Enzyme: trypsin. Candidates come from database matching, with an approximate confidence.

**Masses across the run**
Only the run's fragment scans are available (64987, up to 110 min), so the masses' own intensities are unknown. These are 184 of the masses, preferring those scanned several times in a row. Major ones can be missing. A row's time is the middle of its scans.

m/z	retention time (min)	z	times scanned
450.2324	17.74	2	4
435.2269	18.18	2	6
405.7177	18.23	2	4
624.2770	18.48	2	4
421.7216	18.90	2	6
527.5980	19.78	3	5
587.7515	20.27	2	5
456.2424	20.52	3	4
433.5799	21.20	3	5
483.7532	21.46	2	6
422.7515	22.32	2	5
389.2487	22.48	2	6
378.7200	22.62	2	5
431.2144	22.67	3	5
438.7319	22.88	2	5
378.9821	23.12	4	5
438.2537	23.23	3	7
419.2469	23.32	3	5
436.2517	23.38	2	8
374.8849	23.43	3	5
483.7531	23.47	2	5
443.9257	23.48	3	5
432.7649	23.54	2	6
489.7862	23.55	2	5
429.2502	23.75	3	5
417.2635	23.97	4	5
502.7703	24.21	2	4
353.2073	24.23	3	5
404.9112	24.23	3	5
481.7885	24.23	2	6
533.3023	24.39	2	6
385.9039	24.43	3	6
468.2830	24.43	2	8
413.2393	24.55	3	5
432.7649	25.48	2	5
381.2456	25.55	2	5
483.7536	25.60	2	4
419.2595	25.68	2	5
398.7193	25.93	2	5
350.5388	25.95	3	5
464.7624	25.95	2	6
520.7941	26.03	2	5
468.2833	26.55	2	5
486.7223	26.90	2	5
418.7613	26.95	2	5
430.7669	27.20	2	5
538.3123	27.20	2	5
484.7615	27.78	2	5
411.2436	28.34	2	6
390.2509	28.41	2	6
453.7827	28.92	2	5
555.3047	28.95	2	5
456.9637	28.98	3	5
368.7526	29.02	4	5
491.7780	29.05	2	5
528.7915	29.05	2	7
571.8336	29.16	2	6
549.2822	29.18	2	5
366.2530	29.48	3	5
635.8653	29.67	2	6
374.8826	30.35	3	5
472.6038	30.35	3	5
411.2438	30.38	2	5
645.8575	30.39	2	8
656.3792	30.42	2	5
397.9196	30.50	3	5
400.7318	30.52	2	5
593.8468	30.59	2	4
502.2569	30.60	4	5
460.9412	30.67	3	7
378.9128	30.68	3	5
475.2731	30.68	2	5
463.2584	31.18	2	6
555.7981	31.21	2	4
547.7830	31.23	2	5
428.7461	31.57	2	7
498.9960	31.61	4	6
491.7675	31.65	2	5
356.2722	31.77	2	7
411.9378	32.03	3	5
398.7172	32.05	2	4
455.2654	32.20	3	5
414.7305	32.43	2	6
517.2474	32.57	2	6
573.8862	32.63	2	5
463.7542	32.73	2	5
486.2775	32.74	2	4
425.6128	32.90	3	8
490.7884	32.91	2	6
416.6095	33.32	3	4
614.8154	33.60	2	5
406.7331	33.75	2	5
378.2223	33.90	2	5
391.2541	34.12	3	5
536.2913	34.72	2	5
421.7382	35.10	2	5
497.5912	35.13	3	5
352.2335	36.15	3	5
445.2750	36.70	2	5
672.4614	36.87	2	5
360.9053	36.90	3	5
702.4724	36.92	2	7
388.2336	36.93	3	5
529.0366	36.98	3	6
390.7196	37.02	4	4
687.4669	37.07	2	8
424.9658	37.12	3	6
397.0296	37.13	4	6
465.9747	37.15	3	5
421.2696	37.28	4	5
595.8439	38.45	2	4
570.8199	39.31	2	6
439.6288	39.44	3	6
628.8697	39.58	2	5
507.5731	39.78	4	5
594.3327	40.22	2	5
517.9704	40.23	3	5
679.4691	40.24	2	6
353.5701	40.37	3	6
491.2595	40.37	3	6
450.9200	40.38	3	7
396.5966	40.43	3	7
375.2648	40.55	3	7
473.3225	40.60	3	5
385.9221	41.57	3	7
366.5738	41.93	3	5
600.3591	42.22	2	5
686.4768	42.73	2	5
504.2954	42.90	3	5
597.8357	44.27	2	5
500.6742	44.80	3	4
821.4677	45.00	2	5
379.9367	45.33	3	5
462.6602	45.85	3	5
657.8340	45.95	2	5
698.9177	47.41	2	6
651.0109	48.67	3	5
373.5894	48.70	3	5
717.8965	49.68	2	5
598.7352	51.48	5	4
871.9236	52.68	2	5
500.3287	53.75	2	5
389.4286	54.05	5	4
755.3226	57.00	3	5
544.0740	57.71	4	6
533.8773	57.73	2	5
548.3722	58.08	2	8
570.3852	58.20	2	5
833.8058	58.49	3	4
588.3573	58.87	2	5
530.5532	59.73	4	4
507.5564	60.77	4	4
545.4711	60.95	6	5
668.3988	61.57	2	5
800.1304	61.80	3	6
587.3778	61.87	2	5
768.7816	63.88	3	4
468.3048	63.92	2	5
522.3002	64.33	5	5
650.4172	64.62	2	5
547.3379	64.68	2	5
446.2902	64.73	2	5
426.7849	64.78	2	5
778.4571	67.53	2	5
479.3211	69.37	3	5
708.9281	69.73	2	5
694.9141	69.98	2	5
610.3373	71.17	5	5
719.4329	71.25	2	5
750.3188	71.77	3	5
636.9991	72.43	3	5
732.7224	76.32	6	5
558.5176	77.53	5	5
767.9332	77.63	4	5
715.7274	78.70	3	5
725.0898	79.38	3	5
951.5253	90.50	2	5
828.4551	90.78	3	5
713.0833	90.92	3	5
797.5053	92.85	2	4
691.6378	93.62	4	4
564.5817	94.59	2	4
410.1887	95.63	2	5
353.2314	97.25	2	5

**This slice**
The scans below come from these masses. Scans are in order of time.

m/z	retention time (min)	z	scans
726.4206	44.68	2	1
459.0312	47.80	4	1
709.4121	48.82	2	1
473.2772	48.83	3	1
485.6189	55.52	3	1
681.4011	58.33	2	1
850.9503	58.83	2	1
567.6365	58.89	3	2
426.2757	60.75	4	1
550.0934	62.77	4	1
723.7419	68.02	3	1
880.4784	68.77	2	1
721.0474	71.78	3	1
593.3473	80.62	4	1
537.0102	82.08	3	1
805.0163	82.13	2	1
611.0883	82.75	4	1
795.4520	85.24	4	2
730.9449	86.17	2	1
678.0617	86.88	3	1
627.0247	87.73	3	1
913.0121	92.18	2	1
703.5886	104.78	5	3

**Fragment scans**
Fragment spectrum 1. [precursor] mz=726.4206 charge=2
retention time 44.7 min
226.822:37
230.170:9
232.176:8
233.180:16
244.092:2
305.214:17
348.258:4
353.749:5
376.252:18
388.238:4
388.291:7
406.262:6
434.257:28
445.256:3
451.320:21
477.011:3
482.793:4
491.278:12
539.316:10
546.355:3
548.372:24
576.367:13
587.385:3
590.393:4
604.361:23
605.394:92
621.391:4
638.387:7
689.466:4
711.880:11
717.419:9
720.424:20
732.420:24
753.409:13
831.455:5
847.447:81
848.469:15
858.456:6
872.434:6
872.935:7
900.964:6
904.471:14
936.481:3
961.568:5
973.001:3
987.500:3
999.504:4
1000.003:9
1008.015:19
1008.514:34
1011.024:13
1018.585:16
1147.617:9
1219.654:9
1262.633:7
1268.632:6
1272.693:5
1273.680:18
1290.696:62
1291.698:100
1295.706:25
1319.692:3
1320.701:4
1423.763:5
Top candidate: [+304.2071]-EGLQDGPK[+304.2071], confident, 99%
Assigned peaks: 451.32 y(1); 548.37 y(2); 605.39 y(3); 720.42 y(4); 961.57 y(6); 1018.59 y(7); 434.26 b(1); 491.28 b(2); 604.36 b(3); 732.42 b(4); 847.45 b(5); 904.47 b(6); 587.39 y(3)-H2O; 831.46 y(5)-NH3; 406.26 a(1); 576.37 a(3); 717.42 precursor-H2O 2+; 244.09 internal QD; 305.21 whole tag

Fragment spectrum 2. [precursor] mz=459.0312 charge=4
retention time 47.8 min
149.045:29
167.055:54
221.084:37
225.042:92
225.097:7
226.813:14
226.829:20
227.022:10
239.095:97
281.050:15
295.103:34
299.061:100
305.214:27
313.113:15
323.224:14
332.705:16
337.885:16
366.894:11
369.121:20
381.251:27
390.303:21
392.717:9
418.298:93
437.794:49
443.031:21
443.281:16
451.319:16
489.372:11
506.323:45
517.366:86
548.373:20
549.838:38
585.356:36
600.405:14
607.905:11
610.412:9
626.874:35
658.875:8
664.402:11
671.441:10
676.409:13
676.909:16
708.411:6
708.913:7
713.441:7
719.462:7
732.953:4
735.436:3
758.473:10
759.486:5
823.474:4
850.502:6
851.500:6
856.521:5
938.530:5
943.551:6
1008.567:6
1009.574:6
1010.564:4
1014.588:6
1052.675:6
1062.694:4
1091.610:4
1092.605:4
Top candidate: [+304.2071]-LVM[+15.9949]ASHLGRPK[+304.2071], likely, 65%; or [+304.2071]-IVM[+15.9949]ASHLGRPK[+304.2071], unlikely, 35%
Assigned peaks for the first candidate: 451.32 y(1); 548.37 y(2); 381.25 y(4) 2+; 437.79 y(5) 2+; 506.32 y(6) 2+; 337.89 y(6) 3+; 549.84 y(7) 2+; 366.89 y(7) 3+; 585.36 y(8) 2+; 658.88 y(9) 2+; 708.41 y(10) 2+; 418.30 b(1); 517.37 b(2); 664.40 b(3); 735.44 b(4); 626.87 y(9)-CH4SO 2+; 676.41 y(10)-CH4SO 2+; 600.41 b(3)-CH4SO; 671.44 b(4)-CH4SO; 758.47 b(5)-CH4SO; 390.30 a(1); 489.37 a(2); 443.03 precursor-CH4SO 4+; 305.21 whole tag; 443.28 precursor-CH4SO 4+ isotope; 676.91 y(10)-CH4SO 2+ isotope; 708.91 y(10) 2+ isotope

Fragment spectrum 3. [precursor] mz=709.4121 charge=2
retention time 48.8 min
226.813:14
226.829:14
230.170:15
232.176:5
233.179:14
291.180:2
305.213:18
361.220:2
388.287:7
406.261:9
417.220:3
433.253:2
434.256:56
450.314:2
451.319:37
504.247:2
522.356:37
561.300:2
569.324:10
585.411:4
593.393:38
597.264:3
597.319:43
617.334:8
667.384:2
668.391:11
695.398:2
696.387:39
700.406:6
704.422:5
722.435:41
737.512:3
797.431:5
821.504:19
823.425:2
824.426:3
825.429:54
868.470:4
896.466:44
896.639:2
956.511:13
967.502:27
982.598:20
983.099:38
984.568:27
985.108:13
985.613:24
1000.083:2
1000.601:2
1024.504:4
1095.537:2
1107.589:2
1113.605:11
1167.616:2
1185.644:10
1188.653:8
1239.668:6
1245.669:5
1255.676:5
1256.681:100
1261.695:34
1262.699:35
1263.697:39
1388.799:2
Top candidate: [+304.2071]-EYVEAAK[+304.2071], confident, 99%
Assigned peaks: 451.32 y(1); 522.36 y(2); 593.39 y(3); 722.44 y(4); 821.50 y(5); 984.57 y(6); 434.26 b(1); 597.32 b(2); 696.39 b(3); 825.43 b(4); 896.47 b(5); 967.50 b(6); 704.42 y(4)-H2O; 406.26 a(1); 569.32 a(2); 668.39 a(3); 797.43 a(4); 868.47 a(5); 700.41 precursor-H2O 2+; 305.21 whole tag

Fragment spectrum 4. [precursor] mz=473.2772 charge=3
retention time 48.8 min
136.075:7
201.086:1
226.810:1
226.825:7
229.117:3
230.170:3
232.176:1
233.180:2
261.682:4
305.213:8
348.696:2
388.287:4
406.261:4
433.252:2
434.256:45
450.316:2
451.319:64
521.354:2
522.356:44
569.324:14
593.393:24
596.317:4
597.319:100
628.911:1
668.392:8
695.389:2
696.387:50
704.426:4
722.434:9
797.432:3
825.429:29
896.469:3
Same neutral mass as scan 3, in a different charge state and at about the same time. Recurring here: scan 3's b(2), b(3), b(4), b(5), y(1), y(2), y(3) and y(4).
Top candidate: [+304.2071]-EYVEAAK[+304.2071], confident, 99%
Assigned peaks: 451.32 y(1); 522.36 y(2); 261.68 y(2) 2+; 593.39 y(3); 722.43 y(4); 434.26 b(1); 597.32 b(2); 696.39 b(3); 825.43 b(4); 896.47 b(5); 704.43 y(4)-H2O; 406.26 a(1); 569.32 a(2); 668.39 a(3); 797.43 a(4); 201.09 internal EA; 229.12 internal VE; 136.08 imm(Y); 305.21 whole tag

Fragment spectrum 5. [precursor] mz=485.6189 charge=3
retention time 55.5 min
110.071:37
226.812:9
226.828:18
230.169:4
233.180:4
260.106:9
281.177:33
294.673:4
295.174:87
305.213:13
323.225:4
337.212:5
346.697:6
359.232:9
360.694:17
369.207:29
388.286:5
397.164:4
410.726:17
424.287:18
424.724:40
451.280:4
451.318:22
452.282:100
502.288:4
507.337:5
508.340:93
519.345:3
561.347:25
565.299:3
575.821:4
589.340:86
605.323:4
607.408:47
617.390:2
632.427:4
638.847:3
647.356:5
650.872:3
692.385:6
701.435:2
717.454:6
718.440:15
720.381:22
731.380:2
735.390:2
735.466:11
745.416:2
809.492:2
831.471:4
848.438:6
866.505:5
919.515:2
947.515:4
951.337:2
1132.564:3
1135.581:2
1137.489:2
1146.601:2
Top candidate: [+304.2071]-FHMQVGK[+304.2071], confident, 99%
Assigned peaks: 451.32 y(1); 508.34 y(2); 607.41 y(3); 735.47 y(4); 866.51 y(5); 502.29 y(6) 2+; 452.28 b(1); 589.34 b(2); 295.17 b(2) 2+; 720.38 b(3); 360.69 b(3) 2+; 848.44 b(4); 424.72 b(4) 2+; 947.52 b(5); 717.45 y(4)-H2O; 718.44 y(4)-NH3; 424.29 a(1); 561.35 a(2); 692.39 a(3); 919.52 a(5); 260.11 internal MQ; 397.16 internal HMQ; 110.07 imm(H); 305.21 whole tag

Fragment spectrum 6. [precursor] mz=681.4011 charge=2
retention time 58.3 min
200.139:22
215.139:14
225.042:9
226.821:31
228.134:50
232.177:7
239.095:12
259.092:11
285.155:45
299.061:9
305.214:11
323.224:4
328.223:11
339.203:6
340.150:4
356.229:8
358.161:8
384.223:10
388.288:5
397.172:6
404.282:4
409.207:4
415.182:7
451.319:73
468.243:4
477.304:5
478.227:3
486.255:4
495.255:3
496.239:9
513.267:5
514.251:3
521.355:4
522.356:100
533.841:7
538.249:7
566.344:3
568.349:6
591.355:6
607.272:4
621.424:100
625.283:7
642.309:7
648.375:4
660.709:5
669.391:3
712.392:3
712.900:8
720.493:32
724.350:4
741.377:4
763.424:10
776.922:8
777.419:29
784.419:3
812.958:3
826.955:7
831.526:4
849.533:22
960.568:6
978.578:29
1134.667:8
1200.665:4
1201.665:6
Top candidate: NLGVEEVVAK[+304.2071], confident, 99%
Assigned peaks: 451.32 y(1); 522.36 y(2); 621.42 y(3); 720.49 y(4); 849.53 y(5); 978.58 y(6); 1134.67 y(8); 228.13 b(2); 285.16 b(3); 384.22 b(4); 513.27 b(5); 642.31 b(6); 741.38 b(7); 831.53 y(5)-H2O; 960.57 y(6)-H2O; 495.26 b(5)-H2O; 496.24 b(5)-NH3; 625.28 b(6)-NH3; 724.35 b(7)-NH3; 200.14 a(2); 356.23 a(4); 259.09 internal EE; 340.15 internal VEE-H2O; 358.16 internal VEE; 415.18 internal GVEE; 305.21 whole tag

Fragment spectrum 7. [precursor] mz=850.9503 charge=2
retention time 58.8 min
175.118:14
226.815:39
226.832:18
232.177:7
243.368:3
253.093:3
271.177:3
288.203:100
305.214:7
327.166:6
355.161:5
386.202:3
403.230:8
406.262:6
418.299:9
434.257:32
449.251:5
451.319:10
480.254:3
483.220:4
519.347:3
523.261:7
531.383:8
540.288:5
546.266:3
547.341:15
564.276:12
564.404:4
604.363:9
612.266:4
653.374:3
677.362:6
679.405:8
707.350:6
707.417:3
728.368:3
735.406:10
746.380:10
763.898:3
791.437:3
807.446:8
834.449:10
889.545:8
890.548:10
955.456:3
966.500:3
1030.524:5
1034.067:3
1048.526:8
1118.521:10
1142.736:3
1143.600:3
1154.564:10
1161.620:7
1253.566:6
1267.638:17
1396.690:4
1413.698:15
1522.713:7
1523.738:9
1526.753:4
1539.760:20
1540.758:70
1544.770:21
Top candidate: [+304.2071]-ELGMDPTIHDIR, confident, 99%
Assigned peaks: 175.12 y(1); 288.20 y(2); 403.23 y(3); 540.29 y(4); 653.37 y(5); 966.50 y(8); 1154.56 y(10); 1267.64 y(11); 434.26 b(1); 547.34 b(2); 604.36 b(3); 735.41 b(4); 1048.53 b(7); 1161.62 b(8); 1413.70 b(10); 707.35 b(10) 2+; 763.90 b(11) 2+; 271.18 y(2)-NH3; 386.20 y(3)-NH3; 523.26 y(4)-NH3; 834.45 y(7)-NH3; 1030.52 b(7)-H2O; 1143.60 b(8)-H2O; 406.26 a(1); 519.35 a(2); 253.09 internal HD; 449.25 internal PTIH; 564.28 internal PTIHD; 677.36 internal PTIHDI; 305.21 whole tag

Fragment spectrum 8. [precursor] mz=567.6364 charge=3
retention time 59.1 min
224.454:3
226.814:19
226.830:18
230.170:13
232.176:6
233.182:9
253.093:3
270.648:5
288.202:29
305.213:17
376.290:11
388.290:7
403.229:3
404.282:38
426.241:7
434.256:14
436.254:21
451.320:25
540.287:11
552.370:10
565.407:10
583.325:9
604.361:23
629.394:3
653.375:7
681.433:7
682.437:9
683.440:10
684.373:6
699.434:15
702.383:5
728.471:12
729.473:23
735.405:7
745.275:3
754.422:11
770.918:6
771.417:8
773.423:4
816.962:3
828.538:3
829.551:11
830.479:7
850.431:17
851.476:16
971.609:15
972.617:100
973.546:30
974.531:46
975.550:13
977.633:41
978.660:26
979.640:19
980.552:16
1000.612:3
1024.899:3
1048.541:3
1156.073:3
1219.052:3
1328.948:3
The same neutral mass as scan 7, in a different charge state and at about the same time. The peaks in common include scan 7's b(1), b(3), b(4), b(7), y(2), y(3), y(4) and y(5).
Top candidate: [+304.2071]-ELGMDPTIHDIR, confident, 99%
Assigned peaks: 288.20 y(2); 403.23 y(3); 540.29 y(4); 270.65 y(4) 2+; 653.38 y(5); 754.42 y(6); 851.48 y(7); 426.24 y(7) 2+; 434.26 b(1); 604.36 b(3); 735.41 b(4); 850.43 b(5); 1048.54 b(7); 305.21 whole tag

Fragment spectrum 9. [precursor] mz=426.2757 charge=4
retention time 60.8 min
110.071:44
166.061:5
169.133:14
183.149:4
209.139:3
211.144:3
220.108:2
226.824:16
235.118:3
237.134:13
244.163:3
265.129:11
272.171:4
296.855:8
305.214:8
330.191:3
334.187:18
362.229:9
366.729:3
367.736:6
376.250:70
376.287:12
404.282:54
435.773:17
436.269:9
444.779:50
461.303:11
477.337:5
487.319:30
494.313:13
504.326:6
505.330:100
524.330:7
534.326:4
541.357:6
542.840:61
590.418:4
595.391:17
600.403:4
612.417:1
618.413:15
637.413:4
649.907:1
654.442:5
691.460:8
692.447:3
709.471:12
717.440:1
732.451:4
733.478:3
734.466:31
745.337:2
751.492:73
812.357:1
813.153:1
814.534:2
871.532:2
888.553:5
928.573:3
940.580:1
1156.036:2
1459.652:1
Top candidate: [+304.2071]-VTIPVHPIIRPR, confident, 99%
Assigned peaks: 272.17 y(2); 541.36 y(4); 654.44 y(5); 751.49 y(6); 376.25 y(6) 2+; 888.55 y(7); 444.78 y(7) 2+; 296.86 y(7) 3+; 494.31 y(8) 2+; 542.84 y(9) 2+; 362.23 y(9) 3+; 649.91 y(11) 2+; 404.28 b(1); 505.33 b(2); 618.41 b(3); 814.53 b(5); 524.33 y(4)-NH3; 637.41 y(5)-NH3; 734.47 y(6)-NH3; 367.74 y(6)-NH3 2+; 871.53 y(7)-NH3; 436.27 y(7)-NH3 2+; 534.33 y(9)-NH3 2+; 487.32 b(2)-H2O; 600.40 b(3)-H2O; 376.29 a(1); 477.34 a(2); 590.42 a(3); 183.15 internal IP-CO; 209.14 internal VH-CO; 211.14 internal IP; 235.12 internal HP; 237.13 internal VH; 334.19 internal PVH; 110.07 imm(H); 305.21 whole tag

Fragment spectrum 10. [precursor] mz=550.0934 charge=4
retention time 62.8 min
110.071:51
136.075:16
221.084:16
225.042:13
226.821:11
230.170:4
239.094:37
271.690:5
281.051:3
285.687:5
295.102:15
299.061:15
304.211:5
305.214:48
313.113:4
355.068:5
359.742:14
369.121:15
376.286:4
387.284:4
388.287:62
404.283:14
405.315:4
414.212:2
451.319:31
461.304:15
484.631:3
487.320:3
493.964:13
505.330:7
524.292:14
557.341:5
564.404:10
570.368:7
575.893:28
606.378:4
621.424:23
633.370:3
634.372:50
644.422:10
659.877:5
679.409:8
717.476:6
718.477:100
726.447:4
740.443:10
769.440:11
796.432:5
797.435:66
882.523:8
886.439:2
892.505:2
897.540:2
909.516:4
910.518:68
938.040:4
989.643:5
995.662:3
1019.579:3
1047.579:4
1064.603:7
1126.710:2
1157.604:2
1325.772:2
Top candidate: [+304.2071]-VTEYLHK[+304.2071]PGIK[+304.2071], confident, 99%
Assigned peaks: 451.32 y(1); 564.40 y(2); 621.42 y(3); 718.48 y(4); 359.74 y(4) 2+; 575.89 y(5) 2+; 644.42 y(6) 2+; 897.54 y(10) 2+; 404.28 b(1); 505.33 b(2); 634.37 b(3); 797.44 b(4); 910.52 b(5); 1047.58 b(6); 524.29 b(6) 2+; 740.44 b(7) 2+; 493.96 b(7) 3+; 487.32 b(2)-H2O; 892.51 b(5)-H2O; 376.29 a(1); 606.38 a(3); 769.44 a(4); 882.52 a(5); 1019.58 a(6); 414.21 internal YLH; 570.37 internal HK[+304.2071]; 110.07 imm(H); 136.08 imm(Y); 305.21 whole tag

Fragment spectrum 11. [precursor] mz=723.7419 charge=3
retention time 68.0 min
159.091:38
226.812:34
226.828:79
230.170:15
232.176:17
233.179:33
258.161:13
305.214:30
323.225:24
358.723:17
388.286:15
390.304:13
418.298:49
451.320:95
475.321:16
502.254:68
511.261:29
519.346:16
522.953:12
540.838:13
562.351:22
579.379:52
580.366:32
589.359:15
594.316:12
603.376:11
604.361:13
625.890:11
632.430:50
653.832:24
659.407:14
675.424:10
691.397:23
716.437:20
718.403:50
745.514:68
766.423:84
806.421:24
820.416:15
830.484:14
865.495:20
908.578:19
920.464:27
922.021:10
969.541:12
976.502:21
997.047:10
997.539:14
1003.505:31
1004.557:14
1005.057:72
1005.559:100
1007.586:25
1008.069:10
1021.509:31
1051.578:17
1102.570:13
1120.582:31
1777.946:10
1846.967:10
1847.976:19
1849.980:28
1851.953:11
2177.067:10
Top candidate: [+304.2071]-LTLLYNTSENHQK[+304.2071], confident, 99%
Assigned peaks: 451.32 y(1); 579.38 y(2); 716.44 y(3); 358.72 y(3) 2+; 830.48 y(4); 418.30 b(1); 519.35 b(2); 632.43 b(3); 745.51 b(4); 908.58 b(5); 562.35 y(2)-NH3; 390.30 a(1); 305.21 whole tag
Likely co-fragmented peptide: [+304.2071]-IDASDNTVWVGEEK[+304.2071] (3+, m/z 724.39): 580.37 y(2); 604.36 b(3); 691.40 b(4); 766.42 y(4); 806.42 b(5); 865.50 y(5); 920.46 b(6); 1021.51 b(7); 1051.58 y(6); 1120.58 b(8)

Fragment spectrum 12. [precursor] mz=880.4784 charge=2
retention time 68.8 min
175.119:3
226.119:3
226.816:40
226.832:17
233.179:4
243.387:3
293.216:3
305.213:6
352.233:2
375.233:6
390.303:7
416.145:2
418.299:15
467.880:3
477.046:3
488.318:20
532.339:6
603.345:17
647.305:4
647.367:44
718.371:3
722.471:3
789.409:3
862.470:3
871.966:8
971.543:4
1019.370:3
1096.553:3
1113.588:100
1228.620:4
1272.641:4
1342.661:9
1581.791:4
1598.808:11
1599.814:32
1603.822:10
Top candidate: [+304.2071]-INDPQVADDILSR, confident, 99%
Assigned peaks: 175.12 y(1); 375.23 y(3); 488.32 y(4); 603.35 y(5); 718.37 y(6); 789.41 y(7); 1113.59 y(10); 1228.62 y(11); 1342.66 y(12); 418.30 b(1); 532.34 b(2); 647.37 b(3); 971.54 b(6); 1272.64 b(9); 1096.55 y(10)-NH3; 390.30 a(1); 871.97 precursor-NH3 2+; 226.12 internal PQ; 305.21 whole tag

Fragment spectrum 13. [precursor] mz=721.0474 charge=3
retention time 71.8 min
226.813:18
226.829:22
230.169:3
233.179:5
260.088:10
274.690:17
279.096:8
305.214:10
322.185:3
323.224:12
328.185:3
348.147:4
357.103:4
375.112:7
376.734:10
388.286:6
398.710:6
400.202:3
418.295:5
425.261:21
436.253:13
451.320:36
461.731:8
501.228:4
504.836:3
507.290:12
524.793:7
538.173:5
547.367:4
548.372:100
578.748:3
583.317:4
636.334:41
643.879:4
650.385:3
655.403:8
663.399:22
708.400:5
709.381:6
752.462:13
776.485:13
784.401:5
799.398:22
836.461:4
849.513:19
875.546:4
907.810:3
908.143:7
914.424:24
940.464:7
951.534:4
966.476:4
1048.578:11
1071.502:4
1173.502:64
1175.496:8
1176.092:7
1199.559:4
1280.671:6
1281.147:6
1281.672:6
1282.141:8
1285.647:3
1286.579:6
Top candidate: [+304.2071]-MAEYDSGDIVIDPK[+304.2071], confident, 99%
Assigned peaks: 451.32 y(1); 548.37 y(2); 274.69 y(2) 2+; 663.40 y(3); 776.49 y(4); 875.55 y(5); 436.25 b(1); 507.29 b(2); 636.33 b(3); 799.40 b(4); 914.42 b(5); 1173.50 b(8); 1286.58 b(9); 260.09 internal DSG; 279.10 internal YD; 328.19 internal DIV; 375.11 internal DSGD; 305.21 whole tag

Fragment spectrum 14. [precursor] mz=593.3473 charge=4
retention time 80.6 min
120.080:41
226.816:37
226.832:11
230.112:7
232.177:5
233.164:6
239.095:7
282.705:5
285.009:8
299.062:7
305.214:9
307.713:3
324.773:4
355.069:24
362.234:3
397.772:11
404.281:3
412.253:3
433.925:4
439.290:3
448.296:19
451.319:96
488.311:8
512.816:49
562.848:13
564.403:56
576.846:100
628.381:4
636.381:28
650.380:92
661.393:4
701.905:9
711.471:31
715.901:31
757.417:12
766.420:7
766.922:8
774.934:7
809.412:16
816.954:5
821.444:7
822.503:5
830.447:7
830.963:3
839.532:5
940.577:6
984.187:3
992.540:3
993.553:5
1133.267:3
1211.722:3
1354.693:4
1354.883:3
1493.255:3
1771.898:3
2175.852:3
Top candidate: [+304.2071]-GK[+304.2071]TEQFMTQFLK[+304.2071], confident, 99%
Assigned peaks: 451.32 y(1); 564.40 y(2); 282.71 y(2) 2+; 711.47 y(3); 839.53 y(4); 940.58 y(5); 362.23 b(1); 397.77 b(2) 2+; 448.30 b(3) 2+; 512.82 b(4) 2+; 576.85 b(5) 2+; 650.38 b(6) 2+; 715.90 b(7) 2+; 766.42 b(8) 2+; 830.45 b(9) 2+; 822.50 y(4)-NH3; 439.29 b(3)-H2O 2+; 757.42 b(8)-H2O 2+; 821.44 b(9)-H2O 2+; 230.11 internal TQ; 120.08 imm(F); 305.21 whole tag; 766.92 b(8) 2+ isotope

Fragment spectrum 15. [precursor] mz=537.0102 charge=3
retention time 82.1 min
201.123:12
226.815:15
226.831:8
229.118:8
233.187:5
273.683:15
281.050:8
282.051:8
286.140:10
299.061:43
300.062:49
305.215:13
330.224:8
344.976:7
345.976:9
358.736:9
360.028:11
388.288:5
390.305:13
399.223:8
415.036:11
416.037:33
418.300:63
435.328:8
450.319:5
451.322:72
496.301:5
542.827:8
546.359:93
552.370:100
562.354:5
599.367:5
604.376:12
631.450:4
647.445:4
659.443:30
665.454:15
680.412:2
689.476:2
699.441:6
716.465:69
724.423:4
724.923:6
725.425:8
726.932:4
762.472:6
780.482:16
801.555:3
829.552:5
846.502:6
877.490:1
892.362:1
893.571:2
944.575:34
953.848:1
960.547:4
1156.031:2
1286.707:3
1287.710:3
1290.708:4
Top candidate: [+304.2071]-IQLGLDLTK[+304.2071], likely, 65%; or [+304.2071]-IQLGIDLTK[+304.2071], unlikely, 35%
Assigned peaks for the first candidate: 451.32 y(1); 552.37 y(2); 665.45 y(3); 780.48 y(4); 893.57 y(5); 418.30 b(1); 546.36 b(2); 659.44 b(3); 716.47 b(4); 829.55 b(5); 944.58 b(6); 647.45 y(3)-H2O; 762.47 y(4)-H2O; 699.44 b(4)-NH3; 390.31 a(1); 631.45 a(3); 801.56 a(5); 201.12 internal LD-CO; 229.12 internal LD; 286.14 internal GLD; 399.22 internal LGLD; 305.22 whole tag

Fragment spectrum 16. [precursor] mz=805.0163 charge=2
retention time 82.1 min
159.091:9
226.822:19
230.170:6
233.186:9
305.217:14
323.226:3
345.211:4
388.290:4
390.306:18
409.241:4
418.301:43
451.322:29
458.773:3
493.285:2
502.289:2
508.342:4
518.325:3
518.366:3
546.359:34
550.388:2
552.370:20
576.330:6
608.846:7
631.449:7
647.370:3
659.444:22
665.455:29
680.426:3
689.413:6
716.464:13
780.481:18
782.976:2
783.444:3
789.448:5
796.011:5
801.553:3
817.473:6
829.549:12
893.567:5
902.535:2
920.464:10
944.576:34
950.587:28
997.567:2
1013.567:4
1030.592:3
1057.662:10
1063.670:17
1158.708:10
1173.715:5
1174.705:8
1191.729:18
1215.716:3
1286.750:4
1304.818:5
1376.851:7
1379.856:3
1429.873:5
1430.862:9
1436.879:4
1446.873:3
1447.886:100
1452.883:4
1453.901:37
Top candidate: [+304.2071]-IQLGLDLTK[+304.2071], possible, 60%; or [+304.2071]-IQLGIDLTK[+304.2071], unlikely, 30%
Assigned peaks for the first candidate: 451.32 y(1); 552.37 y(2); 665.46 y(3); 780.48 y(4); 893.57 y(5); 950.59 y(6); 1063.67 y(7); 1191.73 y(8); 418.30 b(1); 546.36 b(2); 659.44 b(3); 716.46 b(4); 829.55 b(5); 944.58 b(6); 1057.66 b(7); 1158.71 b(8); 1173.72 y(8)-H2O; 1174.71 y(8)-NH3; 390.31 a(1); 518.37 a(2); 631.45 a(3); 801.55 a(5); 796.01 precursor-H2O 2+; 305.22 whole tag
Likely co-fragmented peptide: [+304.2071]-EAAIQVSNVAIFNAATGK[+304.2071] (3+, m/z 804.80): 508.34 y(2); 576.33 b(3); 680.43 y(4); 689.41 b(4); 817.47 b(5)

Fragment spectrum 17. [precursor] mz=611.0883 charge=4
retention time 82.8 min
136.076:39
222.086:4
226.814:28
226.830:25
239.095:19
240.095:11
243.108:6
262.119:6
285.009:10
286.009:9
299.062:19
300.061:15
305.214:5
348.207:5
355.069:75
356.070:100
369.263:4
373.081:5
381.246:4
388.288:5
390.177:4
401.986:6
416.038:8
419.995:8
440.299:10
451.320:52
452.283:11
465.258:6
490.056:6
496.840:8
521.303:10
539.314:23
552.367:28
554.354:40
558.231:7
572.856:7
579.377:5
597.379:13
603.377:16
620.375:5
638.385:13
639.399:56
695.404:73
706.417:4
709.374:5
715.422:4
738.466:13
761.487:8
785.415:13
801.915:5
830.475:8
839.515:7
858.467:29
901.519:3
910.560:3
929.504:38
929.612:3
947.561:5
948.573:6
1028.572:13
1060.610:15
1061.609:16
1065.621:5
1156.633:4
Top candidate: [+304.2071]-FSVGYAVQNFNATVSTK[+304.2071], confident, 99%
Assigned peaks: 451.32 y(1); 552.37 y(2); 639.40 y(3); 738.47 y(4); 839.52 y(5); 910.56 y(6); 452.28 b(1); 539.31 b(2); 638.39 b(3); 695.40 b(4); 858.47 b(5); 929.50 b(6); 1028.57 b(7); 1156.63 b(8); 521.30 b(2)-H2O; 620.38 b(3)-H2O; 830.48 a(5); 243.11 internal QN; 262.12 internal NF; 390.18 internal QNF; 136.08 imm(Y); 305.21 whole tag

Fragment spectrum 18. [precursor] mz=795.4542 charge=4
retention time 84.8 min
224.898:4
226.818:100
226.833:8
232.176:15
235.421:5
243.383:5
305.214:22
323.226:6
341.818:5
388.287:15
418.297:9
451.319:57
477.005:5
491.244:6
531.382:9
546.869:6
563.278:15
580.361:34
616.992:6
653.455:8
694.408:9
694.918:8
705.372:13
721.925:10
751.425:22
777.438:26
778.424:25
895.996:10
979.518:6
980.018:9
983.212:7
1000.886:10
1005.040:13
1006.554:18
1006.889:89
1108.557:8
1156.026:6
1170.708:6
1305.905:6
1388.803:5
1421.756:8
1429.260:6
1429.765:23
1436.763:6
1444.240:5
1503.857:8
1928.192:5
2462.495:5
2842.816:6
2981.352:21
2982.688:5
Top candidate: [+304.2071]-LLK[+304.2071]EEGYSFDFAYTSVLK[+304.2071]R, probable, 90%
Assigned peaks: 1170.71 y(7); 1388.80 y(9); 694.92 y(9) 2+; 1503.86 y(10); 979.52 y(14) 2+; 1108.56 y(16) 2+; 418.30 b(1); 531.38 b(2); 546.87 b(4) 2+; 896.00 b(10) 2+; 1005.04 b(12) 2+; 305.21 whole tag; 980.02 y(14) 2+ isotope

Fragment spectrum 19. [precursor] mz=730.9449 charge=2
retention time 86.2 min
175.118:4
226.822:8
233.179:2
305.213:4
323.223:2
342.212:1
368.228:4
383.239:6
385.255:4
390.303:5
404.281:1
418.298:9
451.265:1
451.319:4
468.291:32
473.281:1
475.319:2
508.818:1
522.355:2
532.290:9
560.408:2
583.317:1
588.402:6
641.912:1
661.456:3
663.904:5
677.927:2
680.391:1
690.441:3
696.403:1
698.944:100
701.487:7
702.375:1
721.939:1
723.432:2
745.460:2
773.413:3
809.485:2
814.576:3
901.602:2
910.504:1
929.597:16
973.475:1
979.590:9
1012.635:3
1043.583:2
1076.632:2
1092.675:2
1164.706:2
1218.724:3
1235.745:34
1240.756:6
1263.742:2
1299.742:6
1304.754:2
Top candidate: [+304.2071]-IGLLLDM[+15.9949]PLR, confident, 99%
Assigned peaks: 175.12 y(1); 385.26 y(3); 532.29 y(4); 1043.58 y(9); 418.30 b(1); 475.32 b(2); 588.40 b(3); 701.49 b(4); 814.58 b(5); 929.60 b(6); 1076.63 b(7); 368.23 y(3)-NH3; 468.29 y(4)-CH4SO; 583.32 y(5)-CH4SO; 696.40 y(6)-CH4SO; 809.49 y(7)-CH4SO; 979.59 y(9)-CH4SO; 1012.64 b(7)-CH4SO; 390.30 a(1); 560.41 a(3); 901.60 a(6); 698.94 precursor-CH4SO 2+; 721.94 precursor-H2O 2+; 305.21 whole tag

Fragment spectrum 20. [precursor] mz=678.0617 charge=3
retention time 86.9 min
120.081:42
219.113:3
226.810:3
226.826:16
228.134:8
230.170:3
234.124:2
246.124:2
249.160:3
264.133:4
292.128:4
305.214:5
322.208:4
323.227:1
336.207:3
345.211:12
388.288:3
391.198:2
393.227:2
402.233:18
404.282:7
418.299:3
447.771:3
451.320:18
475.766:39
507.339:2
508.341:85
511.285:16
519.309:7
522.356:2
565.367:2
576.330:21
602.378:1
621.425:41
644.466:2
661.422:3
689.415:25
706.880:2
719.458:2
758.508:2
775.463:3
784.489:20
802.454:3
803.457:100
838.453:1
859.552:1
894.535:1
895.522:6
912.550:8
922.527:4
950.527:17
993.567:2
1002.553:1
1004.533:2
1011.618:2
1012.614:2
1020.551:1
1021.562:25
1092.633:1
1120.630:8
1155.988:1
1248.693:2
Top candidate: [+304.2071]-VDGLNFAVQYLGK[+304.2071], confident, 99%
Assigned peaks: 451.32 y(1); 508.34 y(2); 621.43 y(3); 784.49 y(4); 912.55 y(5); 1011.62 y(6); 404.28 b(1); 519.31 b(2); 576.33 b(3); 689.42 b(4); 803.46 b(5); 950.53 b(6); 1021.56 b(7); 1120.63 b(8); 1248.69 b(9); 895.52 y(5)-NH3; 1004.53 b(7)-NH3; 661.42 a(4); 775.46 a(5); 922.53 a(6); 993.57 a(7); 1092.63 a(8); 219.11 internal FA; 228.13 internal LN; 264.13 internal QY-CO; 292.13 internal QY; 391.20 internal VQY; 120.08 imm(F); 305.21 whole tag; 1012.61 y(6) isotope

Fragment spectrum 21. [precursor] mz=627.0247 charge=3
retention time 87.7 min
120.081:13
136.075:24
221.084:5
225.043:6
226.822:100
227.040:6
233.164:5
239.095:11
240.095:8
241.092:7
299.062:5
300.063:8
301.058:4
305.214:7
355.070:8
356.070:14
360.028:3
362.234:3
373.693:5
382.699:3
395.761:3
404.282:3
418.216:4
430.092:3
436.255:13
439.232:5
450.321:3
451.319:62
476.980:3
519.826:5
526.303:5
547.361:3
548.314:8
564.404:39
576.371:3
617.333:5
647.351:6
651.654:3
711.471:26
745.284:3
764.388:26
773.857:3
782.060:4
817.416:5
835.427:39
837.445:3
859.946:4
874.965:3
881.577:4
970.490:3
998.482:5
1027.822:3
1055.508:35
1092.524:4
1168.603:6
Top candidate: [+304.2071]-GWSEAYGLFLK[+304.2071], confident, 99%
Assigned peaks: 451.32 y(1); 564.40 y(2); 711.47 y(3); 881.58 y(5); 362.23 b(1); 548.31 b(2); 764.39 b(4); 835.43 b(5); 998.48 b(6); 1055.51 b(7); 1168.60 b(8); 617.33 b(3)-H2O; 817.42 b(5)-H2O; 970.49 a(6); 120.08 imm(F); 136.08 imm(Y); 305.21 whole tag

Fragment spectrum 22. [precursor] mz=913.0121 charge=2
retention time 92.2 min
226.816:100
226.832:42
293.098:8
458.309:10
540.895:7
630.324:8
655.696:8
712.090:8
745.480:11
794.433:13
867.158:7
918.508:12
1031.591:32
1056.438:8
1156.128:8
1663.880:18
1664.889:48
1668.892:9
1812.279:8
Top candidate: [+304.2071]-NIFDLPFSEGLIR, probable, 90%
Assigned peaks: 458.31 y(4); 918.51 y(8); 1031.59 y(9); 794.43 b(4)

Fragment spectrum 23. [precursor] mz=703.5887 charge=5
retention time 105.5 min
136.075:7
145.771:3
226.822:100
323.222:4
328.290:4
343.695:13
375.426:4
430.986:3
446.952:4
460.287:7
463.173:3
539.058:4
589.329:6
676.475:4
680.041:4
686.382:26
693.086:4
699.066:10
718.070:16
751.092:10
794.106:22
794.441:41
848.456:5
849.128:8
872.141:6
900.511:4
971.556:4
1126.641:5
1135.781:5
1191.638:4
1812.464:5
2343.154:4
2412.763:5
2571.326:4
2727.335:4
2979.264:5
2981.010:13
Top candidate: not identified

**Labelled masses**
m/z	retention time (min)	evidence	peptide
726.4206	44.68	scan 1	[+304.2071]-EGLQDGPK[+304.2071]
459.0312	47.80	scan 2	[+304.2071]-LVM[+15.9949]ASHLGRPK[+304.2071] (I or L uncertain)
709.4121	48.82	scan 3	[+304.2071]-EYVEAAK[+304.2071]
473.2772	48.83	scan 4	[+304.2071]-EYVEAAK[+304.2071]
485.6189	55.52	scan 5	[+304.2071]-FHMQVGK[+304.2071]
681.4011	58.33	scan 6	NLGVEEVVAK[+304.2071]
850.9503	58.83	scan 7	[+304.2071]-ELGMDPTIHDIR
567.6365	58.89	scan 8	[+304.2071]-ELGMDPTIHDIR
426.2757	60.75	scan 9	[+304.2071]-VTIPVHPIIRPR
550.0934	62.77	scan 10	[+304.2071]-VTEYLHK[+304.2071]PGIK[+304.2071]
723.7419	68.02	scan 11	[+304.2071]-LTLLYNTSENHQK[+304.2071]
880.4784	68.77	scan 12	[+304.2071]-INDPQVADDILSR
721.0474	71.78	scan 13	[+304.2071]-MAEYDSGDIVIDPK[+304.2071]
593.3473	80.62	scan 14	[+304.2071]-GK[+304.2071]TEQFMTQFLK[+304.2071]
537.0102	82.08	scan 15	[+304.2071]-IQLGLDLTK[+304.2071] (I or L uncertain)
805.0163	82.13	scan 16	[+304.2071]-IQLGLDLTK[+304.2071] (I or L uncertain)
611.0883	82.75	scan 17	[+304.2071]-FSVGYAVQNFNATVSTK[+304.2071]
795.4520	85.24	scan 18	[+304.2071]-LLK[+304.2071]EEGYSFDFAYTSVLK[+304.2071]R
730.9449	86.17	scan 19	[+304.2071]-IGLLLDM[+15.9949]PLR
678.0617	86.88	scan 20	[+304.2071]-VDGLNFAVQYLGK[+304.2071]
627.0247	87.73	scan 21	[+304.2071]-GWSEAYGLFLK[+304.2071]
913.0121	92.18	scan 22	[+304.2071]-NIFDLPFSEGLIR
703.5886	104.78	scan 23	no label